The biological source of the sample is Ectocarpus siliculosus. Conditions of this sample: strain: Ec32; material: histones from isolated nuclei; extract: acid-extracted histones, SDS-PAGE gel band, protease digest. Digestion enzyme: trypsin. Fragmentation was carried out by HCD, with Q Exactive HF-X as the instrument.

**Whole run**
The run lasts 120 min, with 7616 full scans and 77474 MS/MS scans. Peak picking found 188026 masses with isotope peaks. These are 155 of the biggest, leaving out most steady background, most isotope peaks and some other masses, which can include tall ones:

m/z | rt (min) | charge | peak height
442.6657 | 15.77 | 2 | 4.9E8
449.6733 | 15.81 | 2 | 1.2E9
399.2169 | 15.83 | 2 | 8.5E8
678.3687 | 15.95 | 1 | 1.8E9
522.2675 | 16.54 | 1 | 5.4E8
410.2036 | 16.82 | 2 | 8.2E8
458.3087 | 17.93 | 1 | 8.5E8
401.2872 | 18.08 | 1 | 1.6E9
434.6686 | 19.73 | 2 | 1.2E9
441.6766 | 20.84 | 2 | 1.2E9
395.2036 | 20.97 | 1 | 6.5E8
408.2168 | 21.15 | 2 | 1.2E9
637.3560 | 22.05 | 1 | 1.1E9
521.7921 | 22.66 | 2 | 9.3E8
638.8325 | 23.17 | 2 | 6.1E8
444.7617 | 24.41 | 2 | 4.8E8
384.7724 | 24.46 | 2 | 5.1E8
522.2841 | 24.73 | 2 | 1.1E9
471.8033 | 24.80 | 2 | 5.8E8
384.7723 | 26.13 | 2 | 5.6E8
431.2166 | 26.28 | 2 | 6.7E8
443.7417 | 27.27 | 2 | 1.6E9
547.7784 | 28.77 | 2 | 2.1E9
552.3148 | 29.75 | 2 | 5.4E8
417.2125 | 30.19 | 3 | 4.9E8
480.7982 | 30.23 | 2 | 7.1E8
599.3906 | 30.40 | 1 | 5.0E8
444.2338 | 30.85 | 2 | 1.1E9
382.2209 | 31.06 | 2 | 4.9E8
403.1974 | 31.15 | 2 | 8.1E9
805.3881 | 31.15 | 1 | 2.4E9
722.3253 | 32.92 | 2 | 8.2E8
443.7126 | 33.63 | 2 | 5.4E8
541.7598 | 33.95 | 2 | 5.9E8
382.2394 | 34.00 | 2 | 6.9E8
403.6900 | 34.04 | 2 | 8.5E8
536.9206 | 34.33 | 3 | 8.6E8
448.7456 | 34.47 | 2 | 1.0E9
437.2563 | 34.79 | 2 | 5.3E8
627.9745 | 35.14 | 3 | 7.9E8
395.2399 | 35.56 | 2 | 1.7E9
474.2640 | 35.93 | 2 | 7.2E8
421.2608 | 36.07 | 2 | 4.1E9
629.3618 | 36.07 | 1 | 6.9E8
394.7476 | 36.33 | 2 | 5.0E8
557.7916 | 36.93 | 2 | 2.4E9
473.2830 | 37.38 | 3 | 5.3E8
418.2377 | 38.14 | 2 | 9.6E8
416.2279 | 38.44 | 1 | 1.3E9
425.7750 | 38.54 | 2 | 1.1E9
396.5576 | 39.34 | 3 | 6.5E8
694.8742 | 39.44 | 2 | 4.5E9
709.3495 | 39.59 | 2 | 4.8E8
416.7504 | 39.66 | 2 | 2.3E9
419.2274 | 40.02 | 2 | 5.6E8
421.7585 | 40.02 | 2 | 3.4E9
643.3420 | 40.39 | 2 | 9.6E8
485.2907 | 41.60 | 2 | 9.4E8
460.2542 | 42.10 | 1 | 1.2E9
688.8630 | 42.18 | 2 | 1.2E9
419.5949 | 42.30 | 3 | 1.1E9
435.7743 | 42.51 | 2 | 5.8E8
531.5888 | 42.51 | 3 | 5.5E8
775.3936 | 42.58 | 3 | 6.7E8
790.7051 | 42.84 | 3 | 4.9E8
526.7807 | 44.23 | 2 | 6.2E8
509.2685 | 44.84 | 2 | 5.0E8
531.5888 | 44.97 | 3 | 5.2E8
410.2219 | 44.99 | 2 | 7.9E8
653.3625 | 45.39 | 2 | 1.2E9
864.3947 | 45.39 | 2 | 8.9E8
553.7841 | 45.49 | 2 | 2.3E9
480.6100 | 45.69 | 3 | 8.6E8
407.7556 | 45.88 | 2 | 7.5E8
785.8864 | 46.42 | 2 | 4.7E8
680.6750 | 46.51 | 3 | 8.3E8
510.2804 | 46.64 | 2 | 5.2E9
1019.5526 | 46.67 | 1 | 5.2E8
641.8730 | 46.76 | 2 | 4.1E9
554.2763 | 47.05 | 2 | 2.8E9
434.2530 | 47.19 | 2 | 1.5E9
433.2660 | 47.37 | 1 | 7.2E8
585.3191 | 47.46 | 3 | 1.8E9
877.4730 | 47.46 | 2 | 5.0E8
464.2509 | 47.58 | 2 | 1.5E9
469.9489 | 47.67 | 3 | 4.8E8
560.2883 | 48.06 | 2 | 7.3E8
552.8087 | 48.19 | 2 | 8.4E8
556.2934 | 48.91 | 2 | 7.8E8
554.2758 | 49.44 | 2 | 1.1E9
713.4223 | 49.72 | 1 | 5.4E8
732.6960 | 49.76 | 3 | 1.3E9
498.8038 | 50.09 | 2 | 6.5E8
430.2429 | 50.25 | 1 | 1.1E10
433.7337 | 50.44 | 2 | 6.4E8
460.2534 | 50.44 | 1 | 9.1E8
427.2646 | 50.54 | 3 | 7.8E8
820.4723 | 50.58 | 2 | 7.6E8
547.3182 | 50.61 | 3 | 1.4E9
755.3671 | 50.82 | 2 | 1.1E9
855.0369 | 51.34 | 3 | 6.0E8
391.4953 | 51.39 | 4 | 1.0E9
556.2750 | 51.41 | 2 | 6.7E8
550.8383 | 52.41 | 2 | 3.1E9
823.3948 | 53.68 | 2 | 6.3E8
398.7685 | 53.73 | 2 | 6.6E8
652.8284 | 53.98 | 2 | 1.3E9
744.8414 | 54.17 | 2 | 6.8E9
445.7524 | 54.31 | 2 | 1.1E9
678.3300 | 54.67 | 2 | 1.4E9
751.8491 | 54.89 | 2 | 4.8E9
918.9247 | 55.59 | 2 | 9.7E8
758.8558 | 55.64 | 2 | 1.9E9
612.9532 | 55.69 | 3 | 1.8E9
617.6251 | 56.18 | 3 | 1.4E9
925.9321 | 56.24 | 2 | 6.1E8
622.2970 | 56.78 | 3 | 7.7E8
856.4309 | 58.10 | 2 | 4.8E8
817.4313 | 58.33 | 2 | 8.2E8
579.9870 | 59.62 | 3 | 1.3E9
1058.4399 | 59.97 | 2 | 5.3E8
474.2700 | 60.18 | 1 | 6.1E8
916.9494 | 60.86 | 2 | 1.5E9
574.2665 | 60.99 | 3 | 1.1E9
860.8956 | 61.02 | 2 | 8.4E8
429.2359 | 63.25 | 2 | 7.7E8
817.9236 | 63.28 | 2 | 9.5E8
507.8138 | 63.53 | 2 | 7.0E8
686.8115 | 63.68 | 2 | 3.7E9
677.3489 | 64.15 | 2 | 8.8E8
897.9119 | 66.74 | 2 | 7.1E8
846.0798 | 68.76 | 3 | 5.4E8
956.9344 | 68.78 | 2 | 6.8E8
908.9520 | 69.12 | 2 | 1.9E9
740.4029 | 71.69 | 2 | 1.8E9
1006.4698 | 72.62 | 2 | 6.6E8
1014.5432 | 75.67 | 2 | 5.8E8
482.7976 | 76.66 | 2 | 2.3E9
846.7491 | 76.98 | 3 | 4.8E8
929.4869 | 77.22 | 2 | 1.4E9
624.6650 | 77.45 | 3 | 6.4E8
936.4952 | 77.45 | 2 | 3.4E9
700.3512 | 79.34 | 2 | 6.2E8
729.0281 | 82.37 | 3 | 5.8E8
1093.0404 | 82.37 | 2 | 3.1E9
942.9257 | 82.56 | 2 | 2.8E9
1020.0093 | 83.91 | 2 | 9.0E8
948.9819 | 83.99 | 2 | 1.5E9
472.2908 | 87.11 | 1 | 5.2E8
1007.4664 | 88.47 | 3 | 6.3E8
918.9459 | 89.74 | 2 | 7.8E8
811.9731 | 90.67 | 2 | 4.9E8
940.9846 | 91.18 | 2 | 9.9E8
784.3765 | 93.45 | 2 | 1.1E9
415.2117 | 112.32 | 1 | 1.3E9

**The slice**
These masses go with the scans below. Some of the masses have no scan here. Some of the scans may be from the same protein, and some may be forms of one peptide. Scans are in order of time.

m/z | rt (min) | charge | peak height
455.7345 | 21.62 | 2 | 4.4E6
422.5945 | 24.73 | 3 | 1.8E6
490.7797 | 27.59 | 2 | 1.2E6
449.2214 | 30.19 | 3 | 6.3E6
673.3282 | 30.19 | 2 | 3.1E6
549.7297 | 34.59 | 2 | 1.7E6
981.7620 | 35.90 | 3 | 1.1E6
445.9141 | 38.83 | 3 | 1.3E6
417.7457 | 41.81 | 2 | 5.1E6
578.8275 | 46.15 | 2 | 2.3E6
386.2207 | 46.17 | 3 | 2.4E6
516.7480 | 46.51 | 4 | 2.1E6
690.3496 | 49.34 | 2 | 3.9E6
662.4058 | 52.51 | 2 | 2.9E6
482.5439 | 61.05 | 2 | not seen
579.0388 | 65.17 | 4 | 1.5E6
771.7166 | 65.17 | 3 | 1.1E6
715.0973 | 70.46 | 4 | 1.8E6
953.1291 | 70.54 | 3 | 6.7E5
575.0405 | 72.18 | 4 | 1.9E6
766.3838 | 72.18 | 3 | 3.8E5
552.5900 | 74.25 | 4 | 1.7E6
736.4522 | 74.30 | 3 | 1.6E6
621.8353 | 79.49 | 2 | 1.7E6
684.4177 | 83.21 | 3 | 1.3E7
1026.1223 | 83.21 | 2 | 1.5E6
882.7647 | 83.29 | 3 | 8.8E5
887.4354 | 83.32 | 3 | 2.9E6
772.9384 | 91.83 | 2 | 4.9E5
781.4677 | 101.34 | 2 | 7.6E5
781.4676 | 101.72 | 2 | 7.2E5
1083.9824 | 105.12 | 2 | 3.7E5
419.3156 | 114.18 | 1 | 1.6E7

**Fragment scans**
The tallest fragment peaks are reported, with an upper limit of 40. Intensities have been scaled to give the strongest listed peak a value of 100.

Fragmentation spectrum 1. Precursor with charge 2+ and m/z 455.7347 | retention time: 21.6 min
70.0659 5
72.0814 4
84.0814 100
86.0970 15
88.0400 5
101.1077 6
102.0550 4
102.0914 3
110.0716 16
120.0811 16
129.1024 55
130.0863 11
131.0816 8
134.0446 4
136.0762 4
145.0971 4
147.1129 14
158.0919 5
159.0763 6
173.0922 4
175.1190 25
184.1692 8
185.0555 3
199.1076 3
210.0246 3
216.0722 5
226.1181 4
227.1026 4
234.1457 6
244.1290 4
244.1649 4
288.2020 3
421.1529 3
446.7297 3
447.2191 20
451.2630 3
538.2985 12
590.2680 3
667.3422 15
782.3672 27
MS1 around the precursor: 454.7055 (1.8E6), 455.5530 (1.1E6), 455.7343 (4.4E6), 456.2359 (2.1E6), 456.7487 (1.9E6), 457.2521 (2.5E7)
Best candidate: KDESYLR, 0.99
From: Uncharacterized protein (Esi_0014_0115, D8LEX4)
What each peak is: 84.0814 Imm-K-NH3; 86.0970 Imm-L/I; 88.0400 Imm-D; 101.1077 a1; 102.0550 Imm-E; 136.0762 Imm-Y; 158.0919 y1-NH3; 175.1190 y1; 226.1181 b2-H2O; 227.1026 b2-NH3; 244.1290 b2; 288.2020 y2; 446.7297 precursor-H2O^2; 447.2191 precursor-NH3^2; 451.2630 y3; 538.2985 y4; 667.3422 y5; 782.3672 y6

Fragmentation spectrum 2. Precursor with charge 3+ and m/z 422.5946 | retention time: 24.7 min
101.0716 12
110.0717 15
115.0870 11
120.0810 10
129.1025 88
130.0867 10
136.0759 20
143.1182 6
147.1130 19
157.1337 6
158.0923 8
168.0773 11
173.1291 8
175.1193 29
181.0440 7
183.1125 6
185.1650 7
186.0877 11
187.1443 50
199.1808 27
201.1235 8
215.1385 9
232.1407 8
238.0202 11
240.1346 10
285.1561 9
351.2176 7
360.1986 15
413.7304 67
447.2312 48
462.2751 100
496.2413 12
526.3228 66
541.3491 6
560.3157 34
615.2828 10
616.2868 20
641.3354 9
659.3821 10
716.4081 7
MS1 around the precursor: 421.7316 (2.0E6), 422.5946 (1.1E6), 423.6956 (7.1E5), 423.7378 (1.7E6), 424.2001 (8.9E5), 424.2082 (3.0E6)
Best candidate: TLKPERPVVAR, 0.85
From: 6-phosphogluconolactonase (Esi_0386_0016, D8LM58)
What each peak is: 158.0923 y1-NH3; 175.1193 y1; 187.1443 a2; 215.1385 b2; 351.2176 y9^3; 462.2751 y8^2; 526.3228 y9^2; 541.3491 y5
Likely interfering peptide: QGVLSANR (2+, m/z 422.74): 186.0877 b2; 285.1561 b3; 360.1986 y3; 447.2312 y4; 560.3157 y5; 659.3821 y6; 716.4081 y7

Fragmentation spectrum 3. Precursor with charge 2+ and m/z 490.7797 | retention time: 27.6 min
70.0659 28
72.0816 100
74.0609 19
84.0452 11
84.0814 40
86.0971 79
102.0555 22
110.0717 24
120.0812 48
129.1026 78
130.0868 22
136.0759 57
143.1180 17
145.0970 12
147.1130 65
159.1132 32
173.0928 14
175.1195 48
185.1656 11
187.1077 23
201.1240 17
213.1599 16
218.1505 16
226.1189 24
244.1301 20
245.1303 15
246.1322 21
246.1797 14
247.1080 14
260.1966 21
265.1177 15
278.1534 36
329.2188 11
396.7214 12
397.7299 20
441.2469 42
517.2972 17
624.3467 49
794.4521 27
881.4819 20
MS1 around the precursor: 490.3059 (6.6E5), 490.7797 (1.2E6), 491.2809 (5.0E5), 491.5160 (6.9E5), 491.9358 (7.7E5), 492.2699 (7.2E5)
Best candidate: VSGLSSFRK, 0.99
From: Uncharacterized protein (Esi_0013_0015, D8LE53)
What each peak is: 72.0816 Imm-V; 84.0814 Imm-K-NH3; 86.0971 Imm-L/I; 120.0812 Imm-F; 129.1026 y1-H2O; 130.0868 y1-NH3; 147.1130 y1; 159.1132 a2; 187.1077 b2; 201.1240 int. LS; 226.1189 b3-H2O; 244.1301 b3; 397.7299 y7^2; 441.2469 y8^2; 624.3467 y5; 794.4521 y7; 881.4819 y8

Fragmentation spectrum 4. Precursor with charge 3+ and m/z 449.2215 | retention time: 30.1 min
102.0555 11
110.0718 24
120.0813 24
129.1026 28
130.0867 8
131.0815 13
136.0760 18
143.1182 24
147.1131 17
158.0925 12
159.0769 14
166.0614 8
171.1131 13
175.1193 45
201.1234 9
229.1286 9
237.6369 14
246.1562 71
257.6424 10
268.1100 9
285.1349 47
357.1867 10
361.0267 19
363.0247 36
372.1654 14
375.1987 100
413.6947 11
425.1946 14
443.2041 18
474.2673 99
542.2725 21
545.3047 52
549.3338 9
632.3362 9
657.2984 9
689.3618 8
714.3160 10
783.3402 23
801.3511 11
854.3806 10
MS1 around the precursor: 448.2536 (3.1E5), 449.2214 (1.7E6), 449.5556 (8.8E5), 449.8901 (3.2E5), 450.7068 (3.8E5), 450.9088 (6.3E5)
Best candidate: FHSAVDGSAVEAR, 0.99
From: Uncharacterized protein (Esi_0014_0115, D8LEX4)
What each peak is: 102.0555 Imm-E; 110.0718 Imm-H; 120.0813 Imm-F; 131.0815 int. SA-CO; 143.1182 int. AV-CO; 158.0925 y1-NH3; 159.0769 int. SA; 171.1131 int. AV; 175.1193 y1; 229.1286 y2-NH3; 237.6369 y4^2; 246.1562 y2; 285.1349 b2; 357.1867 y3-H2O; 372.1654 b3; 375.1987 y3; 425.1946 b4-H2O; 443.2041 b4; 474.2673 y4; 542.2725 b5; 545.3047 y5; 632.3362 y6; 657.2984 b6; 689.3618 y7; 714.3160 b7; 783.3402 b8-H2O; 801.3511 b8; 854.3806 b9-H2O

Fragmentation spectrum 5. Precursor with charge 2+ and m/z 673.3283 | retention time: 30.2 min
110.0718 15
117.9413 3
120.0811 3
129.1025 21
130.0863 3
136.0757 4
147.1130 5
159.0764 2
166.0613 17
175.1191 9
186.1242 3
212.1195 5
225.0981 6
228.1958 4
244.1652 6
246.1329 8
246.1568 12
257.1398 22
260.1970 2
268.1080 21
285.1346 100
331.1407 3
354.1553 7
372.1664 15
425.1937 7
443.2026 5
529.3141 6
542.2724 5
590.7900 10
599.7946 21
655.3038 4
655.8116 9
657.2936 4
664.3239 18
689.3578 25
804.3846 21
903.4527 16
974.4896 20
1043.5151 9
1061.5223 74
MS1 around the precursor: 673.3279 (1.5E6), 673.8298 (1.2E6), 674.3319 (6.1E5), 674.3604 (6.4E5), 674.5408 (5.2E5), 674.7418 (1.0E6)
The same neutral mass as scan 4, in a different charge state and at about the same time. The peaks in common include scan 4's b2, b3, b4, b5, b6, y1, y2 and y7.
Best candidate: FHSAVDGSAVEAR, 0.99
From: Uncharacterized protein (Esi_0014_0115, D8LEX4)
What each peak is: 110.0718 Imm-H; 120.0811 Imm-F; 159.0764 int. SA; 175.1191 y1; 225.0981 int. HS; 246.1568 y2; 257.1398 a2; 285.1346 b2; 354.1553 b3-H2O; 372.1664 b3; 425.1937 b4-H2O; 443.2026 b4; 542.2724 b5; 590.7900 y12-H2O^2; 599.7946 y12^2; 657.2936 b6; 664.3239 precursor-H2O^2; 689.3578 y7; 804.3846 y8; 903.4527 y9; 974.4896 y10; 1043.5151 y11-H2O; 1061.5223 y11

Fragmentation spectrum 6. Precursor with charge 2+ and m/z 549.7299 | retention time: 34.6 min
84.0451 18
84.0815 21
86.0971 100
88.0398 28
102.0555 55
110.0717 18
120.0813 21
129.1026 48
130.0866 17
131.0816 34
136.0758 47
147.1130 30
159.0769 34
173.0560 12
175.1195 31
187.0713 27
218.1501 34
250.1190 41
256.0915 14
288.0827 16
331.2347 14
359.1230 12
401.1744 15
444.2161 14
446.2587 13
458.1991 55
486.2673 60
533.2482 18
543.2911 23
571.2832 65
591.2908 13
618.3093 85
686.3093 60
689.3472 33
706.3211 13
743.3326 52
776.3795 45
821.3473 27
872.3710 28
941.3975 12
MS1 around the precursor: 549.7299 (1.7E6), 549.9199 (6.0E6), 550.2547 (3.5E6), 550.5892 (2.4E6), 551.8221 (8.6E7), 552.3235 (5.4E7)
Best candidate: NYDDLEC(+71.04)R, 0.70
From: Uncharacterized protein (Esi_0014_0115, D8LEX4), if the peptide is right
What each peak is: 84.0451 Imm-E-H2O; 86.0971 Imm-L/I; 88.0398 Imm-D; 102.0555 Imm-E; 136.0758 Imm-Y; 175.1195 y1; 250.1190 a2; 591.2908 y4; 706.3211 y5; 821.3473 y6

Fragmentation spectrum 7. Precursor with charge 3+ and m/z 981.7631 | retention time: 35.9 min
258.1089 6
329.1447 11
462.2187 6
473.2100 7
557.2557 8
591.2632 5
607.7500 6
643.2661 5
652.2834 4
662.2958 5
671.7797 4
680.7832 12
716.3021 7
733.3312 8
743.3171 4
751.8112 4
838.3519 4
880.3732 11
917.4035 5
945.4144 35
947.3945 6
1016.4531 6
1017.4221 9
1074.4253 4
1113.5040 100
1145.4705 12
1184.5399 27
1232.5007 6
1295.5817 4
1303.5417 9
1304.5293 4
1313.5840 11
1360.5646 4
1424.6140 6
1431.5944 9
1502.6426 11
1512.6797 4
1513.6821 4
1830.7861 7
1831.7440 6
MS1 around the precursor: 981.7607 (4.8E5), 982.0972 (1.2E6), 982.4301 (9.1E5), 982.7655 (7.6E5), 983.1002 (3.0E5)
Best candidate: KDAGESGDADAGASAGAAQEAPAPDAAEGEEK, 0.99
From: Uncharacterized protein (Esi_0014_0115, D8LEX4)
What each peak is: 258.1089 int. QE; 329.1447 int. AQE; 462.2187 y4; 473.2100 y9^2; 557.2557 y11^2; 591.2632 y5; 607.7500 b14-H2O^2; 643.2661 b15-H2O^2; 662.2958 y6; 671.7797 b16-H2O^2; 680.7832 b16^2; 716.3021 b17^2; 733.3312 y7; 751.8112 b18^2; 880.3732 b20^2; 945.4144 y9; 1016.4531 y10; 1017.4221 b11; 1074.4253 b12; 1113.5040 y11; 1145.4705 b13; 1184.5399 y12; 1232.5007 b14; 1295.5817 y13-H2O; 1303.5417 b15; 1313.5840 y13; 1360.5646 b16; 1424.6140 y14-NH3; 1431.5944 b17; 1502.6426 b18; 1512.6797 y15; 1513.6821 y15 M+1; 1830.7861 b21

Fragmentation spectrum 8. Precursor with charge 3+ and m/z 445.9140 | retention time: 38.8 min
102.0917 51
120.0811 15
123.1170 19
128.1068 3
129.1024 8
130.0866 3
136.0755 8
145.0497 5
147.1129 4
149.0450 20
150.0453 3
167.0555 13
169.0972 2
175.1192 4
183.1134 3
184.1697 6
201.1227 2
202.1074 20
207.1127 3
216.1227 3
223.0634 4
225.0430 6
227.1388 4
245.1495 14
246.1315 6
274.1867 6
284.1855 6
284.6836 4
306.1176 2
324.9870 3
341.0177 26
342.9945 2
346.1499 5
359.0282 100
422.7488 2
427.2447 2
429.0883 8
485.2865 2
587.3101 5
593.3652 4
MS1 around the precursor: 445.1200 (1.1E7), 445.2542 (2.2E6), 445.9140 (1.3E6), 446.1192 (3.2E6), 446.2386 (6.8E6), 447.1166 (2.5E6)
Best candidate: FSSSVIKPTDVR, 0.45; or LSLEQRYEGLK, 0.10
From: SnoaL-like domain-containing protein (Esi_0048_0085, D7G2P0), if the peptide is right
What each peak is (best match): 120.0811 Imm-F; 175.1192 y1; 207.1127 a2; 274.1867 y2; 587.3101 y5

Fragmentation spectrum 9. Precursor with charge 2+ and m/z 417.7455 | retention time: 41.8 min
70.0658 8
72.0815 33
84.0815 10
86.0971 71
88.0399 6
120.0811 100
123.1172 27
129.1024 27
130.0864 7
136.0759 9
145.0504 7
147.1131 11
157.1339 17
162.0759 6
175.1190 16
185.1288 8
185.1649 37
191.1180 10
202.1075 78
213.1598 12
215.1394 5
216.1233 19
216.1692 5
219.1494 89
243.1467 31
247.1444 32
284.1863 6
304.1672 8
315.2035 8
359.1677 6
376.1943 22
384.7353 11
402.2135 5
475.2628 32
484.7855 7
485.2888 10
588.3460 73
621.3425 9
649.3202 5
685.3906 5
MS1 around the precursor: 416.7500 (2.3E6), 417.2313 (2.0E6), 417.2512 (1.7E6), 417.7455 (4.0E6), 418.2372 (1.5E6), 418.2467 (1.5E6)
Best candidate: FVLVSNR, 0.95
From: 6-phosphogluconolactonase (Esi_0386_0016, D8LM58)
What each peak is: 72.0815 Imm-V; 86.0971 Imm-L/I; 120.0811 Imm-F; 175.1190 y1; 185.1649 int. VL-CO; 213.1598 int. VL; 219.1494 a2; 247.1444 b2; 359.1677 y3-NH3; 376.1943 y3; 475.2628 y4; 588.3460 y5

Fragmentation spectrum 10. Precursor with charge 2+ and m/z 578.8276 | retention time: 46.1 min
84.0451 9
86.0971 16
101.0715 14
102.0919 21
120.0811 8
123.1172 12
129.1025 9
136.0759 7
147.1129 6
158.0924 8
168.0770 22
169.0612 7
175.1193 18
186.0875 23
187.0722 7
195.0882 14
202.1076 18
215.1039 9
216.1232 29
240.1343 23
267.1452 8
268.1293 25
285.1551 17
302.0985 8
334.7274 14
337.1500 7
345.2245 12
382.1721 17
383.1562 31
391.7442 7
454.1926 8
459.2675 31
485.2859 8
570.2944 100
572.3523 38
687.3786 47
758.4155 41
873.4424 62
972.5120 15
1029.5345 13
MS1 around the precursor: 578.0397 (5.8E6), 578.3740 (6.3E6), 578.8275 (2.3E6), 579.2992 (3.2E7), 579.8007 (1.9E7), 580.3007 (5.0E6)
Best candidate: GHNSIAVFAIK, 0.55
From: 6-phosphogluconolactonase (Esi_0386_0016, D8LM58), if the peptide is right
What each peak is: 86.0971 Imm-L/I; 120.0811 Imm-F; 129.1025 y1-H2O; 147.1129 y1; 195.0882 b2
Likely interfering peptide: QGVDADINGLR (2+, m/z 579.30): 175.1193 y1; 186.0875 b2; 285.1551 b3; 345.2245 y3; 459.2675 y4; 572.3523 y5; 687.3786 y6; 758.4155 y7; 873.4424 y8; 972.5120 y9; 1029.5345 y10

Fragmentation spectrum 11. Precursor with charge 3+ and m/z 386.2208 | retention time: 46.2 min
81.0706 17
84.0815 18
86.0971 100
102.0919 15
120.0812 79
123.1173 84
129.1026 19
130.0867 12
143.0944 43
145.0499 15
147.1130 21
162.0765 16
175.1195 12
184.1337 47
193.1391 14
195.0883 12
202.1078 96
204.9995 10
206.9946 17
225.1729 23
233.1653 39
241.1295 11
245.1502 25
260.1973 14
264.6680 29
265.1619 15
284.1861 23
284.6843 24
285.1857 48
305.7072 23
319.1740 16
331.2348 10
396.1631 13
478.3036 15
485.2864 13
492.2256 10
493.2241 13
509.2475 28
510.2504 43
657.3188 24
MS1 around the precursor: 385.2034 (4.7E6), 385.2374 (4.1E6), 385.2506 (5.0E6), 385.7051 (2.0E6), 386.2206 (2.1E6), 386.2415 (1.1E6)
Best candidate: GHNSIAVFAIK, 0.99
From: 6-phosphogluconolactonase (Esi_0386_0016, D8LM58)
What each peak is: 84.0815 Imm-K-NH3; 86.0971 Imm-L/I; 120.0812 Imm-F; 129.1026 y1-H2O; 130.0867 y1-NH3; 147.1130 y1; 195.0883 b2; 260.1973 y2; 331.2348 y3; 396.1631 b4; 478.3036 y4; 492.2256 b5-NH3; 509.2475 b5

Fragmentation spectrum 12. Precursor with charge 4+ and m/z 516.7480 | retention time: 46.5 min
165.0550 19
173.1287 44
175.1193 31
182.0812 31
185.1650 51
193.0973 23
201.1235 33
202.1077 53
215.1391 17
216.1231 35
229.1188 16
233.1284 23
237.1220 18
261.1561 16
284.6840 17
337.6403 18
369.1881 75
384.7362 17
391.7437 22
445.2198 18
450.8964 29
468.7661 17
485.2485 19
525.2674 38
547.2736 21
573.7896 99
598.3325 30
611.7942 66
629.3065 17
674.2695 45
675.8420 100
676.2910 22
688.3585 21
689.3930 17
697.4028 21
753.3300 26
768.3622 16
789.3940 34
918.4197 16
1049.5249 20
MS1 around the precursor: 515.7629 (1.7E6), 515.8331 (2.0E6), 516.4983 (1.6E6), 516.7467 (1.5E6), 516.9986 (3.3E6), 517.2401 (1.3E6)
Best candidate: no confident match

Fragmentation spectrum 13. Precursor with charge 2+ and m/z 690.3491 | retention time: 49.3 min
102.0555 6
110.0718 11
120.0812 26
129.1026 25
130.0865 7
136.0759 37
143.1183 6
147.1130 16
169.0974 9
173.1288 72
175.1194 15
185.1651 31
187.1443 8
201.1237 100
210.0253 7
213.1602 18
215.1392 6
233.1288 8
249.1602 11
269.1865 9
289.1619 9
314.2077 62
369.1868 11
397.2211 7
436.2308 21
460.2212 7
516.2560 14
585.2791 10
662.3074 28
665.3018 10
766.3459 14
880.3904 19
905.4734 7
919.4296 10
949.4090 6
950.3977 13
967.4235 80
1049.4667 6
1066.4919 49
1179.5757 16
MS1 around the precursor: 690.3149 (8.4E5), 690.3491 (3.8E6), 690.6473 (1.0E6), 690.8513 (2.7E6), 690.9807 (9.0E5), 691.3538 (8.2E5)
Best candidate: SIIVSNTNDFGGR, 0.99
From: Uncharacterized protein (Esi_0013_0015, D8LE53)
What each peak is: 120.0812 Imm-F; 173.1288 a2; 175.1194 y1; 185.1651 int. IV-CO; 201.1237 b2; 213.1602 int. IV; 289.1619 y3; 314.2077 b3; 436.2308 y4; 665.3018 y6; 766.3459 y7; 880.3904 y8; 949.4090 y9-H2O; 950.3977 y9-NH3; 967.4235 y9; 1049.4667 y10-NH3; 1066.4919 y10; 1179.5757 y11

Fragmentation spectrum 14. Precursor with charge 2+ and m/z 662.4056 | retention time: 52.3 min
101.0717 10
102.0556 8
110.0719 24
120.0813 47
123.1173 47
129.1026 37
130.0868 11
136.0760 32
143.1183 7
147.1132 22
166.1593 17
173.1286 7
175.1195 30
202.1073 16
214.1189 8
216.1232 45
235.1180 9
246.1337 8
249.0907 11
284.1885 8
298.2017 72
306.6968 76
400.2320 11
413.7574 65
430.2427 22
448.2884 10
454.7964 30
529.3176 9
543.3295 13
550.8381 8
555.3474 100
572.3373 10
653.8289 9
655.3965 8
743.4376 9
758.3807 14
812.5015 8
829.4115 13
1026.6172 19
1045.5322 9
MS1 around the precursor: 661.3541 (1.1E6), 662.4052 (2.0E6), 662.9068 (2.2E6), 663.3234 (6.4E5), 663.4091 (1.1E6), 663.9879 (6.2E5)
Best candidate: no confident match

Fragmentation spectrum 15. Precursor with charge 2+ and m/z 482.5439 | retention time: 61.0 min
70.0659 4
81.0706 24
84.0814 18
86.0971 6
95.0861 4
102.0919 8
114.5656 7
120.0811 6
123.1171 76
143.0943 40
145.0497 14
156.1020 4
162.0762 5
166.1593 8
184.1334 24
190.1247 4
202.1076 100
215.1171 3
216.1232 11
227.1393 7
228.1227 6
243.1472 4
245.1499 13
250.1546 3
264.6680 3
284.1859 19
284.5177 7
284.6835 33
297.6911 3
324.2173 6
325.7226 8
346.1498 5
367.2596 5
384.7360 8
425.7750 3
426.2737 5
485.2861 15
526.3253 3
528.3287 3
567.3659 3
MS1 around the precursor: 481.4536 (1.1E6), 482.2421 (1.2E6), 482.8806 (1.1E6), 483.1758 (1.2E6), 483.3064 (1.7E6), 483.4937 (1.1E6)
Best candidate: unknown

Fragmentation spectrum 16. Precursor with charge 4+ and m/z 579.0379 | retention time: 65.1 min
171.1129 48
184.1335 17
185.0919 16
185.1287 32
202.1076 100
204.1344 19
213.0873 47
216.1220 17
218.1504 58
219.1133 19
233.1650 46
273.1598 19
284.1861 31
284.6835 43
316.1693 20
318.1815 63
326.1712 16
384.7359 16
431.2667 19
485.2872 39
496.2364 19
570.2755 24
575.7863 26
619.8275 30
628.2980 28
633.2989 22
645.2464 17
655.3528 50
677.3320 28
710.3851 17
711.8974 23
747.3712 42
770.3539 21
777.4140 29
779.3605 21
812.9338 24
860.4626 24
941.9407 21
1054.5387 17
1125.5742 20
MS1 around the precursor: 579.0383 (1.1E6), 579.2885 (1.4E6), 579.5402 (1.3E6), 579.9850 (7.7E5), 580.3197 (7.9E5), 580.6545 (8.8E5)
Best candidate: VAFIPDLGM(+15.99)DVIQQHHYDAK, 0.99
From: 6-phosphogluconolactonase (Esi_0386_0016, D8LM58)
What each peak is: 171.1129 b2; 218.1504 y2; 318.1815 b3; 326.1712 int. IPD; 431.2667 b4; 496.2364 y4; 628.2980 y16^3; 633.2989 y5; 677.3320 y11^2; 770.3539 y6; 779.3605 y13^2; 941.9407 y16^2

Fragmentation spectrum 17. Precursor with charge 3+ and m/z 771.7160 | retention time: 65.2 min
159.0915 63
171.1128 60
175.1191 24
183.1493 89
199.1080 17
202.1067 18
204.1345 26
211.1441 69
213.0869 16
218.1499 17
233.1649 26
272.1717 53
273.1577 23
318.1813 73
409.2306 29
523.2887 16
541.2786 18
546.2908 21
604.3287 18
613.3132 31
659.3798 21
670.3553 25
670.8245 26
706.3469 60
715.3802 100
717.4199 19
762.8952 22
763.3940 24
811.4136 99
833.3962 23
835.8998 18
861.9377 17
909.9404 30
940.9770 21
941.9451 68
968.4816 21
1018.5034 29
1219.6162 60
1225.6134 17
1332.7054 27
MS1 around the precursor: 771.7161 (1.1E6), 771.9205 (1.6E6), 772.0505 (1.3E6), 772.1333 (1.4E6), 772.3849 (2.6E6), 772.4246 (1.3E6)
The same neutral mass as scan 16, in a different charge state and at about the same time. Recurring here: scan 16's b2, b3, y2 and y16^2.
Best candidate: VAFIPDLGM(+15.99)DVIQQHHYDAK, 0.90
From: 6-phosphogluconolactonase (Esi_0386_0016, D8LM58)
What each peak is: 171.1128 b2; 218.1499 y2; 318.1813 b3; 835.8998 y14^2; 909.9404 y16-CH4SO^2; 941.9451 y16^2

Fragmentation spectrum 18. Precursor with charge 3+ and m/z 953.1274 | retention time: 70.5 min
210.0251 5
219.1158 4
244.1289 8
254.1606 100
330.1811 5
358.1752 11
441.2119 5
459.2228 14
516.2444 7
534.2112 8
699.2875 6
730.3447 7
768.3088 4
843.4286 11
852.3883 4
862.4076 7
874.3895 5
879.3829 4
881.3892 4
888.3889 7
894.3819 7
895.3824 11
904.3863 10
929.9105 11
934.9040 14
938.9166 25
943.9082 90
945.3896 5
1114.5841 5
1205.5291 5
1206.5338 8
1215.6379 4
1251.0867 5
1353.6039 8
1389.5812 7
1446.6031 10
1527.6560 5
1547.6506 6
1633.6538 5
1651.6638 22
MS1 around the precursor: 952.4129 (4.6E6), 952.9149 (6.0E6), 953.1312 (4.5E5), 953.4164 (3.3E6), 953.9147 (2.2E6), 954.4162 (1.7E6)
Best candidate: SGVLSEEGNLVTMHDVLDAQHVYDTK, 0.60
From: Uncharacterized protein (Esi_0014_0115, D8LEX4), if the peptide is right
What each peak is: 244.1289 b3; 1251.0867 y22^2

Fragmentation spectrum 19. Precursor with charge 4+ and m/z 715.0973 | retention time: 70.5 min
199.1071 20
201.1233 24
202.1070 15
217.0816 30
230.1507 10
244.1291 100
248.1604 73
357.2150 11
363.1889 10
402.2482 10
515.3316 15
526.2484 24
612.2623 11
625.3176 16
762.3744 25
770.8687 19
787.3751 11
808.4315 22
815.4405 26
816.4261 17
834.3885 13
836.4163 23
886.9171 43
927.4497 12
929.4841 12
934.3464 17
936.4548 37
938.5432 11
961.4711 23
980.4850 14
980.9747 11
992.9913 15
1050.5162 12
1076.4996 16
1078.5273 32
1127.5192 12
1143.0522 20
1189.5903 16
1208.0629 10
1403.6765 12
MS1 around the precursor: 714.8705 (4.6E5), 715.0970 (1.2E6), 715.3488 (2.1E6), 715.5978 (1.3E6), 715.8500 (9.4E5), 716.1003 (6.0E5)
Best candidate: SGVLSEEGNLVTMHDVLDAQHVYDTK, 0.99
From: Uncharacterized protein (Esi_0014_0115, D8LEX4)
What each peak is: 201.1233 int. LS; 217.0816 int. SE; 230.1507 y2-H2O; 244.1291 b3; 248.1604 y2; 357.2150 b4; 363.1889 y3; 526.2484 y4; 625.3176 y5; 762.3744 y6; 770.8687 y13^2; 834.3885 y22^3; 886.9171 y15^2; 927.4497 y16-H2O^2; 936.4548 y16^2; 961.4711 y8; 992.9913 y17^2; 1076.4996 y9; 1078.5273 y19^2; 1143.0522 y20^2; 1189.5903 y10; 1403.6765 y12

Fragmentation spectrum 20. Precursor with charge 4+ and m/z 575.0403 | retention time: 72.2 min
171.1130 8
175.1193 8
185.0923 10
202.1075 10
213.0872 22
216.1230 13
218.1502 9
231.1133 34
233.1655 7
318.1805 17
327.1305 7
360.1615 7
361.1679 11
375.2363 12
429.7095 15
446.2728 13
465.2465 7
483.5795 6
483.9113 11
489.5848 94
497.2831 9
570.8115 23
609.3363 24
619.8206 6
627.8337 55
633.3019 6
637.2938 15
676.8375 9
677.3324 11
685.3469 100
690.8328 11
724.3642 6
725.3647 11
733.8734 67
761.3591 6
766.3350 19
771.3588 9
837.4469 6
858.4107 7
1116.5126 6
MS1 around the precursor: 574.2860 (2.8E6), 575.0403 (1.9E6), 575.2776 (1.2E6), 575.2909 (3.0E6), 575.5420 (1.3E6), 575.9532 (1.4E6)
Compared with scan 16, the neutral mass is about 15.99 Da lighter. Shared peaks include scan 16's b2, b3, y2, y5 and y11^2. Shifted by that mass, divided by the ion's charge: that scan's y13^2 to 771.3588.
Best candidate: VAFIPDLGMDVIQQHHYDAK, 0.90
From: 6-phosphogluconolactonase (Esi_0386_0016, D8LM58)
What each peak is: 171.1130 b2; 218.1502 y2; 318.1805 b3; 619.8206 y10^2; 633.3019 y5; 677.3324 y11^2; 771.3588 y13^2

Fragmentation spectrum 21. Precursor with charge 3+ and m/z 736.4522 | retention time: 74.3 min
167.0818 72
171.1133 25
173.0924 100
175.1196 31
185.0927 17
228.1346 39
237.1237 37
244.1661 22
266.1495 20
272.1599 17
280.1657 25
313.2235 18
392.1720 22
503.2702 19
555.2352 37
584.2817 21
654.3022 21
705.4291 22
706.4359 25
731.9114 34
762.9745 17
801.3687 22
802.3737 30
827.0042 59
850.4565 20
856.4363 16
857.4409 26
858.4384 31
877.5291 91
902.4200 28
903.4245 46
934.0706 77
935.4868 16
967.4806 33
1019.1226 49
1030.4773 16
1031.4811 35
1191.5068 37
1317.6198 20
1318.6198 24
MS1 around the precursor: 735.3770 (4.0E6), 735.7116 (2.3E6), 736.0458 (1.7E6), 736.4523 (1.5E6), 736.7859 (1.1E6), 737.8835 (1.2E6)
Best candidate: AVGLLTGALFQRPPLISAVKR, 0.90
From: Uncharacterized protein (Esi_0014_0115, D8LEX4)
What each peak is: 171.1133 b2; 175.1196 y1; 228.1346 b3; 272.1599 int. LTG; 706.4359 y12^2; 762.9745 y13^2; 827.0042 y15^2; 877.5291 y16^2; 934.0706 y17^2; 1019.1226 y19^2

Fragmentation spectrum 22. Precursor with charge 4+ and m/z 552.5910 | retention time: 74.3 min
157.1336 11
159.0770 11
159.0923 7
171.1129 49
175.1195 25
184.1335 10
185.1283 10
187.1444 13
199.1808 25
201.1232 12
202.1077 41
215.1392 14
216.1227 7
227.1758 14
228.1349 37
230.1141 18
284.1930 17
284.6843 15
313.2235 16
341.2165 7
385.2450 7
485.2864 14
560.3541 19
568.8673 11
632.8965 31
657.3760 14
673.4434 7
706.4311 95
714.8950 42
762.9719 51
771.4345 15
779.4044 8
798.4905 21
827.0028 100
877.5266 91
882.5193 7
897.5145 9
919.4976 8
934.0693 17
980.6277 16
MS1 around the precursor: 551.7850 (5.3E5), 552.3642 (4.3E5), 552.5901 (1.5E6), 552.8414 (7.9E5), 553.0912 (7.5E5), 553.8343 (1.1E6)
Same neutral mass as scan 21, at another charge and at about the same time. Shared peaks include that scan's b2, b3, y1, y12^2, y13^2, y15^2, y16^2 and y17^2.
Best candidate: AVGLLTGALFQRPPLISAVKR, 0.99
From: Uncharacterized protein (Esi_0014_0115, D8LEX4)
What each peak is: 157.1336 int. AL-CO; 159.0770 int. TG; 171.1129 b2; 175.1195 y1; 185.1283 int. AL; 187.1444 int. LT-CO; 199.1808 int. LL-CO; 201.1232 int. IS; 215.1392 int. LT; 227.1758 int. LL; 228.1349 b3; 230.1141 int. TGA; 313.2235 a4; 341.2165 b4; 385.2450 int. GLLT; 560.3541 y5; 568.8673 y10^2; 632.8965 y11^2; 673.4434 y6; 706.4311 y12^2; 762.9719 y13^2; 798.4905 y14^2; 827.0028 y15^2; 877.5266 y16^2; 934.0693 y17^2; 980.6277 y9

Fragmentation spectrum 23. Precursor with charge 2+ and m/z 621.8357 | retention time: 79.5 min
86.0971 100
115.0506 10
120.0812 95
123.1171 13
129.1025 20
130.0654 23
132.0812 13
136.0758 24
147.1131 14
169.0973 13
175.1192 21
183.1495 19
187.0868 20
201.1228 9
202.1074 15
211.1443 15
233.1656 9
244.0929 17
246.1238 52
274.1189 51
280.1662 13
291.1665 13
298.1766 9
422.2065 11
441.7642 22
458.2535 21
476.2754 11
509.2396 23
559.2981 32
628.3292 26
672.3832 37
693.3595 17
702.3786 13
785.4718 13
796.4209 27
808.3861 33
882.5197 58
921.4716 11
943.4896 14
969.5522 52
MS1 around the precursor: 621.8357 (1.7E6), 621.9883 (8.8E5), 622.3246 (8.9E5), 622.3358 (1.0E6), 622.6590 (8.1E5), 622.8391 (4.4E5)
Best candidate: SWSPLLTPWR, 0.99
From: Uncharacterized protein (Esi_0013_0015, D8LE53)
What each peak is: 86.0971 Imm-L/I; 175.1192 y1; 183.1495 int. PL-CO; 211.1443 int. PL; 246.1238 a2; 274.1189 b2; 280.1662 int. SPL-H2O; 298.1766 int. SPL; 441.7642 y7^2; 458.2535 y3; 476.2754 y8-H2O^2; 559.2981 y4; 672.3832 y5; 785.4718 y6; 882.5197 y7; 969.5522 y8
Likely interfering peptide: KDDVVAPAFLDALSMGSK (3+, m/z 621.99): 147.1131 y1; 291.1665 y3; 422.2065 y4; 509.2396 y5; 628.3292 b6; 693.3595 y7; 796.4209 b8; 808.3861 y8; 921.4716 y9; 943.4896 b9

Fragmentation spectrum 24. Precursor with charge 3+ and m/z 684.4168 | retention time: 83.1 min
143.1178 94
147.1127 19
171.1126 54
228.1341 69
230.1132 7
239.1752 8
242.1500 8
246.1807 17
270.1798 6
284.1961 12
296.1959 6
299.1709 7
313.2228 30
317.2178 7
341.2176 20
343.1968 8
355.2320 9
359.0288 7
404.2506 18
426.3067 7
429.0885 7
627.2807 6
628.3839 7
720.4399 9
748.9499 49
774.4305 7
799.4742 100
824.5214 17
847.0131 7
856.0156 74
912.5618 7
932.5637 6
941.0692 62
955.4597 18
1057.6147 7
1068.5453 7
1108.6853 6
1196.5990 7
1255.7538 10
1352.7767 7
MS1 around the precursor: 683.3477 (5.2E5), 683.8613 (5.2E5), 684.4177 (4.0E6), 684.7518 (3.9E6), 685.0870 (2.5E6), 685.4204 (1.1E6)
Against scan 21, the neutral mass is about 156.11 Da lighter. Shared peaks include scan 21's b2 and b3. Moved by the same mass, divided by the ion's charge: scan 21's y12^2 to 628.3839 (y11^2 here), y15^2 to 748.9499 (y14^2 here), y16^2 to 799.4742 (y15^2 here), y17^2 to 856.0156 (y16^2 here), y19^2 to 941.0692 (y18^2 here).
Best candidate: AVGLLTGALFQRPPLISAVK, 0.99
From: Uncharacterized protein (Esi_0014_0115, D8LEX4)
What each peak is: 143.1178 a2; 147.1127 y1; 171.1126 b2; 228.1341 b3; 230.1132 int. TGA; 242.1500 int. GAL; 246.1807 y2; 270.1798 int. VGL; 284.1961 int. GLL; 313.2228 a4; 317.2178 y3; 341.2176 b4; 343.1968 int. LTGA; 355.2320 y7-H2O^2; 404.2506 y4; 628.3839 y11^2; 720.4399 y13^2; 748.9499 y14^2; 799.4742 y15^2; 824.5214 y8; 847.0131 y16-H2O^2; 856.0156 y16^2; 912.5618 y17^2; 932.5637 y18-NH3^2; 941.0692 y18^2; 1108.6853 y10; 1255.7538 y11

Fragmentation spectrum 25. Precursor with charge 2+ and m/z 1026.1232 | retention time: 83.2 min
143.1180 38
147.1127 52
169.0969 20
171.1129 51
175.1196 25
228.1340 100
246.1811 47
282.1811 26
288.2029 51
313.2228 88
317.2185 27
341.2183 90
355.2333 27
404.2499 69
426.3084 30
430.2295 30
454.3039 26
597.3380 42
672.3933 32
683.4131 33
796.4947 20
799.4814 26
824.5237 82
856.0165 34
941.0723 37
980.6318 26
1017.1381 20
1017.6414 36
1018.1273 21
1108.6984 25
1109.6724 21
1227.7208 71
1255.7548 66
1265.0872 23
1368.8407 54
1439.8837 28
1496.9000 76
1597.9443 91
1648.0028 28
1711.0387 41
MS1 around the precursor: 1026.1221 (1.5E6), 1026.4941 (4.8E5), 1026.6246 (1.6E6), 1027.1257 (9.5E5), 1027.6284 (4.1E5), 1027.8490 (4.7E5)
Same neutral mass as scan 24, at another charge and at about the same time. Shared peaks include that scan's y3, y4, y8, y10, y11, y15^2, y16^2 and y18^2.
Best candidate: AVGLLTGALFQRPPLISAVK, 0.99
From: Uncharacterized protein (Esi_0014_0115, D8LEX4)
What each peak is: 143.1180 a2; 147.1127 y1; 171.1129 b2; 228.1340 b3; 246.1811 y2; 313.2228 a4; 317.2185 y3; 341.2183 b4; 404.2499 y4; 426.3084 a5; 454.3039 b5; 683.4131 b8; 796.4947 b9; 799.4814 y15^2; 824.5237 y8; 856.0165 y16^2; 941.0723 y18^2; 980.6318 y9; 1108.6984 y10; 1227.7208 b12; 1255.7548 y11; 1368.8407 y12; 1439.8837 y13; 1496.9000 y14; 1597.9443 y15; 1648.0028 b16; 1711.0387 y16

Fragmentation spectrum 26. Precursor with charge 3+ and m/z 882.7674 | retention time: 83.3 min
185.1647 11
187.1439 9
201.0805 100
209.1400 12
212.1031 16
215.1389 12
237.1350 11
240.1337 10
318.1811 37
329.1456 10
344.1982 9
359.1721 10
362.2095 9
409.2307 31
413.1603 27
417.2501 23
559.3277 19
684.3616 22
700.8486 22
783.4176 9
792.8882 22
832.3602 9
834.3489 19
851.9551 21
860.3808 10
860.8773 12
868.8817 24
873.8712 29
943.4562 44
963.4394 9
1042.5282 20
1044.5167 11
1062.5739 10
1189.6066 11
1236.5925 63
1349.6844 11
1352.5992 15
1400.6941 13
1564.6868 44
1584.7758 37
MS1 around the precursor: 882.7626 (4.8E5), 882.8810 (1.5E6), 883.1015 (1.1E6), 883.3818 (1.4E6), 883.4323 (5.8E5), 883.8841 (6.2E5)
Best candidate: LTFTGDVNDVPSPNFVC(+57.02)VFQPHR, 0.99
From: 6-phosphogluconolactonase (Esi_0386_0016, D8LM58)
What each peak is: 187.1439 a2; 212.1031 int. PN; 215.1389 b2; 329.1456 int. DVN; 344.1982 b3-H2O; 359.1721 int. PNF; 362.2095 b3; 409.2307 y3; 684.3616 y5; 700.8486 y11^2; 783.4176 y6; 792.8882 y13^2; 943.4562 y7; 963.4394 b9; 1042.5282 y8; 1044.5167 b10-H2O; 1189.6066 y9; 1236.5925 b22^2; 1400.6941 y11; 1584.7758 y13

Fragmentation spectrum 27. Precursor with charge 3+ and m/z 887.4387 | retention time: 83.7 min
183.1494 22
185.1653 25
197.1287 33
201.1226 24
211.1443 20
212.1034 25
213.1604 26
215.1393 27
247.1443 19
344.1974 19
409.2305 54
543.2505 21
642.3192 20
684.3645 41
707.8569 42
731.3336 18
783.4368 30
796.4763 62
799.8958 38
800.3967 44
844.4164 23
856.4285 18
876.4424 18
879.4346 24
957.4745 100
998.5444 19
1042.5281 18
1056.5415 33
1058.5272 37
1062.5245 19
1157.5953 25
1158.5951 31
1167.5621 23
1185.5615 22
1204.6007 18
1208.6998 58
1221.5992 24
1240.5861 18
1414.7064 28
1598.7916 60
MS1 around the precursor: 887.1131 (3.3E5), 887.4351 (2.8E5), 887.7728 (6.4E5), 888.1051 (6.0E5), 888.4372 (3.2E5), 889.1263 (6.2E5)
Best candidate: LTFTGDVNDVPSPNFVC(+71.04)VFQPHR, 0.40
From: 6-phosphogluconolactonase (Esi_0386_0016, D8LM58), if the peptide is right
What each peak is: 197.1287 b2-H2O; 212.1034 int. PN; 215.1393 b2; 247.1443 int. FV; 344.1974 b3-H2O; 409.2305 y3; 684.3645 y5; 707.8569 y11^2; 799.8958 y13^2; 800.3967 y13^2 M+1; 957.4745 y7; 1056.5415 y8; 1414.7064 y11; 1598.7916 y13

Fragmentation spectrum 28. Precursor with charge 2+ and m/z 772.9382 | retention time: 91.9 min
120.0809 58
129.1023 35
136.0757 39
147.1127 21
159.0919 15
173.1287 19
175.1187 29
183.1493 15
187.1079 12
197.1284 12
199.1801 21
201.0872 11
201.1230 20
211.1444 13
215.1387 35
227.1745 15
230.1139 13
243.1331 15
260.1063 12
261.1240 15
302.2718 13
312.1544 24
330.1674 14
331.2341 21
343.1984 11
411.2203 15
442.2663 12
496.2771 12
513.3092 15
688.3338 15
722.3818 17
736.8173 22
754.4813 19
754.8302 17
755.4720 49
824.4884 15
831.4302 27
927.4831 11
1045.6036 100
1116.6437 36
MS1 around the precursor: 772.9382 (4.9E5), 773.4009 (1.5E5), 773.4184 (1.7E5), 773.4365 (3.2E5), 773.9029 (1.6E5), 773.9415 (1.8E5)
Best candidate: ELSVAPLLAEAIYR, 0.90
From: ribose-phosphate diphosphokinase (Esi_0109_0013, D7FHL0)
What each peak is: 136.0757 Imm-Y; 175.1187 y1; 215.1387 a2; 243.1331 b2; 312.1544 b3-H2O; 330.1674 b3; 411.2203 b4-H2O; 722.3818 y6; 1045.6036 y9; 1116.6437 y10

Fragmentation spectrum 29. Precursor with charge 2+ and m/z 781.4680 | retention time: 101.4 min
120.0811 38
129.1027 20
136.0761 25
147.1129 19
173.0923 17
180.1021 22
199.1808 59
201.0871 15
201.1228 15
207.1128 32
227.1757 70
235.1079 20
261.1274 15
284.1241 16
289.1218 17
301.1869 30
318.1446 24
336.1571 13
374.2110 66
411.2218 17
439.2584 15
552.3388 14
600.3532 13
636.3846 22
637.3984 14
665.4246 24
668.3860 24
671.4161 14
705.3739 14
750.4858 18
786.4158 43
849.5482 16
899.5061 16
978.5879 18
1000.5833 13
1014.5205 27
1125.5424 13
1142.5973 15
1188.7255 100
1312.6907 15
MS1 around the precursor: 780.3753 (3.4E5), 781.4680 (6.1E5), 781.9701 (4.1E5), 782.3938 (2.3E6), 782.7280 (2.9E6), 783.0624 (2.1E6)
Best candidate: IIM(+15.99)PLEVLLLTYK, 0.99
From: Uncharacterized protein (Esi_0014_0115, D8LEX4)
What each peak is: 129.1027 y1-H2O; 136.0761 Imm-Y; 147.1129 y1; 199.1808 a2; 227.1757 b2; 261.1274 int. IM(+15.99); 374.2110 b3; 411.2218 y3; 439.2584 int. PLEV; 552.3388 int. PLEVL; 636.3846 y11-CH4SO^2; 637.3984 y5; 665.4246 int. PLEVLL; 668.3860 y11^2; 750.4858 y6; 849.5482 y7; 978.5879 y8; 1188.7255 y10
Likely interfering peptide: SFTVSPADVEGLQDLGEWLGPK (3+, m/z 782.39): 235.1079 b2; 301.1869 y3; 336.1571 b3; 600.3532 y5; 786.4158 y7; 1014.5205 y9; 1312.6907 y12

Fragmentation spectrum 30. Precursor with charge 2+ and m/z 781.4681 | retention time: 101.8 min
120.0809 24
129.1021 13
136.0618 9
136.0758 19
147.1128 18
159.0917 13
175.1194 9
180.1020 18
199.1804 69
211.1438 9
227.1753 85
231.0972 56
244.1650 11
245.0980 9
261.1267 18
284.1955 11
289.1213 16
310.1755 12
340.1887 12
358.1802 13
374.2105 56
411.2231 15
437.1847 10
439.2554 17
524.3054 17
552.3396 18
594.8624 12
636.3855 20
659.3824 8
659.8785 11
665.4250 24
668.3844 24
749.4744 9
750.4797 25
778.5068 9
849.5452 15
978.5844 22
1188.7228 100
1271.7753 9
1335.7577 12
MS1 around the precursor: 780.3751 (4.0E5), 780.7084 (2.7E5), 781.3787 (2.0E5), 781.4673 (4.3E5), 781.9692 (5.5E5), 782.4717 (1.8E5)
The same precursor as scan 29 and at about the same time. The peaks in common include scan 29's b3, y1, y3, y6, y7, y8, y10 and y11^2.
Best candidate: IIM(+15.99)PLEVLLLTYK, 0.99
From: Uncharacterized protein (Esi_0014_0115, D8LEX4)
What each peak is: 129.1021 y1-H2O; 136.0758 Imm-Y; 147.1128 y1; 199.1804 a2; 211.1438 int. PL; 227.1753 b2; 261.1267 int. IM(+15.99); 310.1755 y2; 340.1887 int. PLE; 358.1802 int. IM(+15.99)P; 374.2105 b3; 411.2231 y3; 439.2554 int. PLEV; 524.3054 y4; 552.3396 int. PLEVL; 594.8624 y10^2; 636.3855 y11-CH4SO^2; 659.3824 y11-H2O^2; 659.8785 y11-H2O^2 M+1; 665.4250 int. PLEVLL; 668.3844 y11^2; 750.4797 y6; 849.5452 y7; 978.5844 y8; 1188.7228 y10; 1335.7577 y11

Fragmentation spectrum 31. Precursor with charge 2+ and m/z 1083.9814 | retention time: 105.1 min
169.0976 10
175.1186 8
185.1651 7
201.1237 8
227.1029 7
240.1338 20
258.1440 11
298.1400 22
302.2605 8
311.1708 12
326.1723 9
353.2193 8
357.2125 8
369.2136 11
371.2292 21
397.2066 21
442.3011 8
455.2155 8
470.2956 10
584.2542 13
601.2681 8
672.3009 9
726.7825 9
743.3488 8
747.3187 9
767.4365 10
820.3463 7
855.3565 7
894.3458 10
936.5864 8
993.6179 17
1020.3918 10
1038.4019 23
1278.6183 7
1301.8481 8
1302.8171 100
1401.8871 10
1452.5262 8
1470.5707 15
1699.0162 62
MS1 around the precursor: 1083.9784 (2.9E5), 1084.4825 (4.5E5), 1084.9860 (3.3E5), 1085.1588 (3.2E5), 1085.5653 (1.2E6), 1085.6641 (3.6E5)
Best candidate: not identified

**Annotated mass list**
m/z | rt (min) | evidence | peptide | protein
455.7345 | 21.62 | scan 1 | KDESYLR | Uncharacterized protein (D8LEX4)
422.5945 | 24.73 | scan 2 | TLKPERPVVAR | 6-phosphogluconolactonase (D8LM58)
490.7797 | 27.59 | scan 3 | VSGLSSFRK | Uncharacterized protein (D8LE53)
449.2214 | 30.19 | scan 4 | FHSAVDGSAVEAR | Uncharacterized protein (D8LEX4)
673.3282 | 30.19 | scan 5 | FHSAVDGSAVEAR | Uncharacterized protein (D8LEX4)
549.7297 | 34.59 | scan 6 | NYDDLEC(+71.04)R (uncertain) | Uncharacterized protein (D8LEX4), if the peptide is right
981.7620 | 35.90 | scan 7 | KDAGESGDADAGASAGAAQEAPAPDAAEGEEK | Uncharacterized protein (D8LEX4)
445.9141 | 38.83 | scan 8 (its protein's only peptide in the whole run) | FSSSVIKPTDVR (only a guess) | SnoaL-like domain-containing protein (D7G2P0), if the peptide is right (rests on one peptide)
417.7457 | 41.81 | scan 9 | FVLVSNR | 6-phosphogluconolactonase (D8LM58)
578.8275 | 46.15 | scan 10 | GHNSIAVFAIK (uncertain) | 6-phosphogluconolactonase (D8LM58), if the peptide is right
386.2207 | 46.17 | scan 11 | GHNSIAVFAIK | 6-phosphogluconolactonase (D8LM58)
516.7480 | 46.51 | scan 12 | unassigned | -
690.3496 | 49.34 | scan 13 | SIIVSNTNDFGGR | Uncharacterized protein (D8LE53)
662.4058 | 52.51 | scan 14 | unassigned | -
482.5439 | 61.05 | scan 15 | unassigned | -
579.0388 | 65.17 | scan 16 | VAFIPDLGM(+15.99)DVIQQHHYDAK | 6-phosphogluconolactonase (D8LM58)
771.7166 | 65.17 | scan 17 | VAFIPDLGM(+15.99)DVIQQHHYDAK | 6-phosphogluconolactonase (D8LM58)
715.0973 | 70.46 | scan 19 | SGVLSEEGNLVTMHDVLDAQHVYDTK | Uncharacterized protein (D8LEX4)
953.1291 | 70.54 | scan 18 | SGVLSEEGNLVTMHDVLDAQHVYDTK (uncertain) | Uncharacterized protein (D8LEX4), if the peptide is right
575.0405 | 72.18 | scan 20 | VAFIPDLGMDVIQQHHYDAK | 6-phosphogluconolactonase (D8LM58)
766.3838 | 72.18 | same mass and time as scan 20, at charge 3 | VAFIPDLGMDVIQQHHYDAK | 6-phosphogluconolactonase (D8LM58)
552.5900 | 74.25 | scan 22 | AVGLLTGALFQRPPLISAVKR | Uncharacterized protein (D8LEX4)
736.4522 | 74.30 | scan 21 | AVGLLTGALFQRPPLISAVKR | Uncharacterized protein (D8LEX4)
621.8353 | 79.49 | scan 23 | SWSPLLTPWR | Uncharacterized protein (D8LE53)
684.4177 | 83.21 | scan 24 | AVGLLTGALFQRPPLISAVK | Uncharacterized protein (D8LEX4)
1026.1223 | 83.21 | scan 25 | AVGLLTGALFQRPPLISAVK | Uncharacterized protein (D8LEX4)
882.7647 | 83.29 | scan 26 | LTFTGDVNDVPSPNFVC(+57.02)VFQPHR | 6-phosphogluconolactonase (D8LM58)
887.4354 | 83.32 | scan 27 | LTFTGDVNDVPSPNFVC(+71.04)VFQPHR (only a guess) | 6-phosphogluconolactonase (D8LM58), if the peptide is right
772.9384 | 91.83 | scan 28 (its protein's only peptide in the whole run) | ELSVAPLLAEAIYR | ribose-phosphate diphosphokinase (D7FHL0) (rests on one peptide)
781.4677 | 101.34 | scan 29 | IIM(+15.99)PLEVLLLTYK | Uncharacterized protein (D8LEX4)
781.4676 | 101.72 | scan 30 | IIM(+15.99)PLEVLLLTYK | Uncharacterized protein (D8LEX4)
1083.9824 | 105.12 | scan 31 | unassigned | -
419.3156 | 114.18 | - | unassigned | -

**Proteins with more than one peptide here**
- Scans 1, 4, 5, 7, 19, 21, 22, 24, 25, 29 and 30: 7 peptides of Uncharacterized protein (Esi_0014_0115, D8LEX4). These scans cover residues 159-171, 177-197, 256-288, 290-302 and 431-462 of its 512 residues. Scans 6 and 18 may belong here too.
- Scans 2, 9, 11, 16, 17, 20 and 26: 5 peptides of 6-phosphogluconolactonase (Esi_0386_0016, D8LM58). These scans cover residues 157-167, 194-213, 239-256 and 314-336 of its 346 residues. Scans 10 and 27 may belong here too.
- Scans 3, 13 and 23: 3 peptides of Uncharacterized protein (Esi_0013_0015, D8LE53). These scans cover residues 30-39, 274-282 and 315-327 of its 370 residues.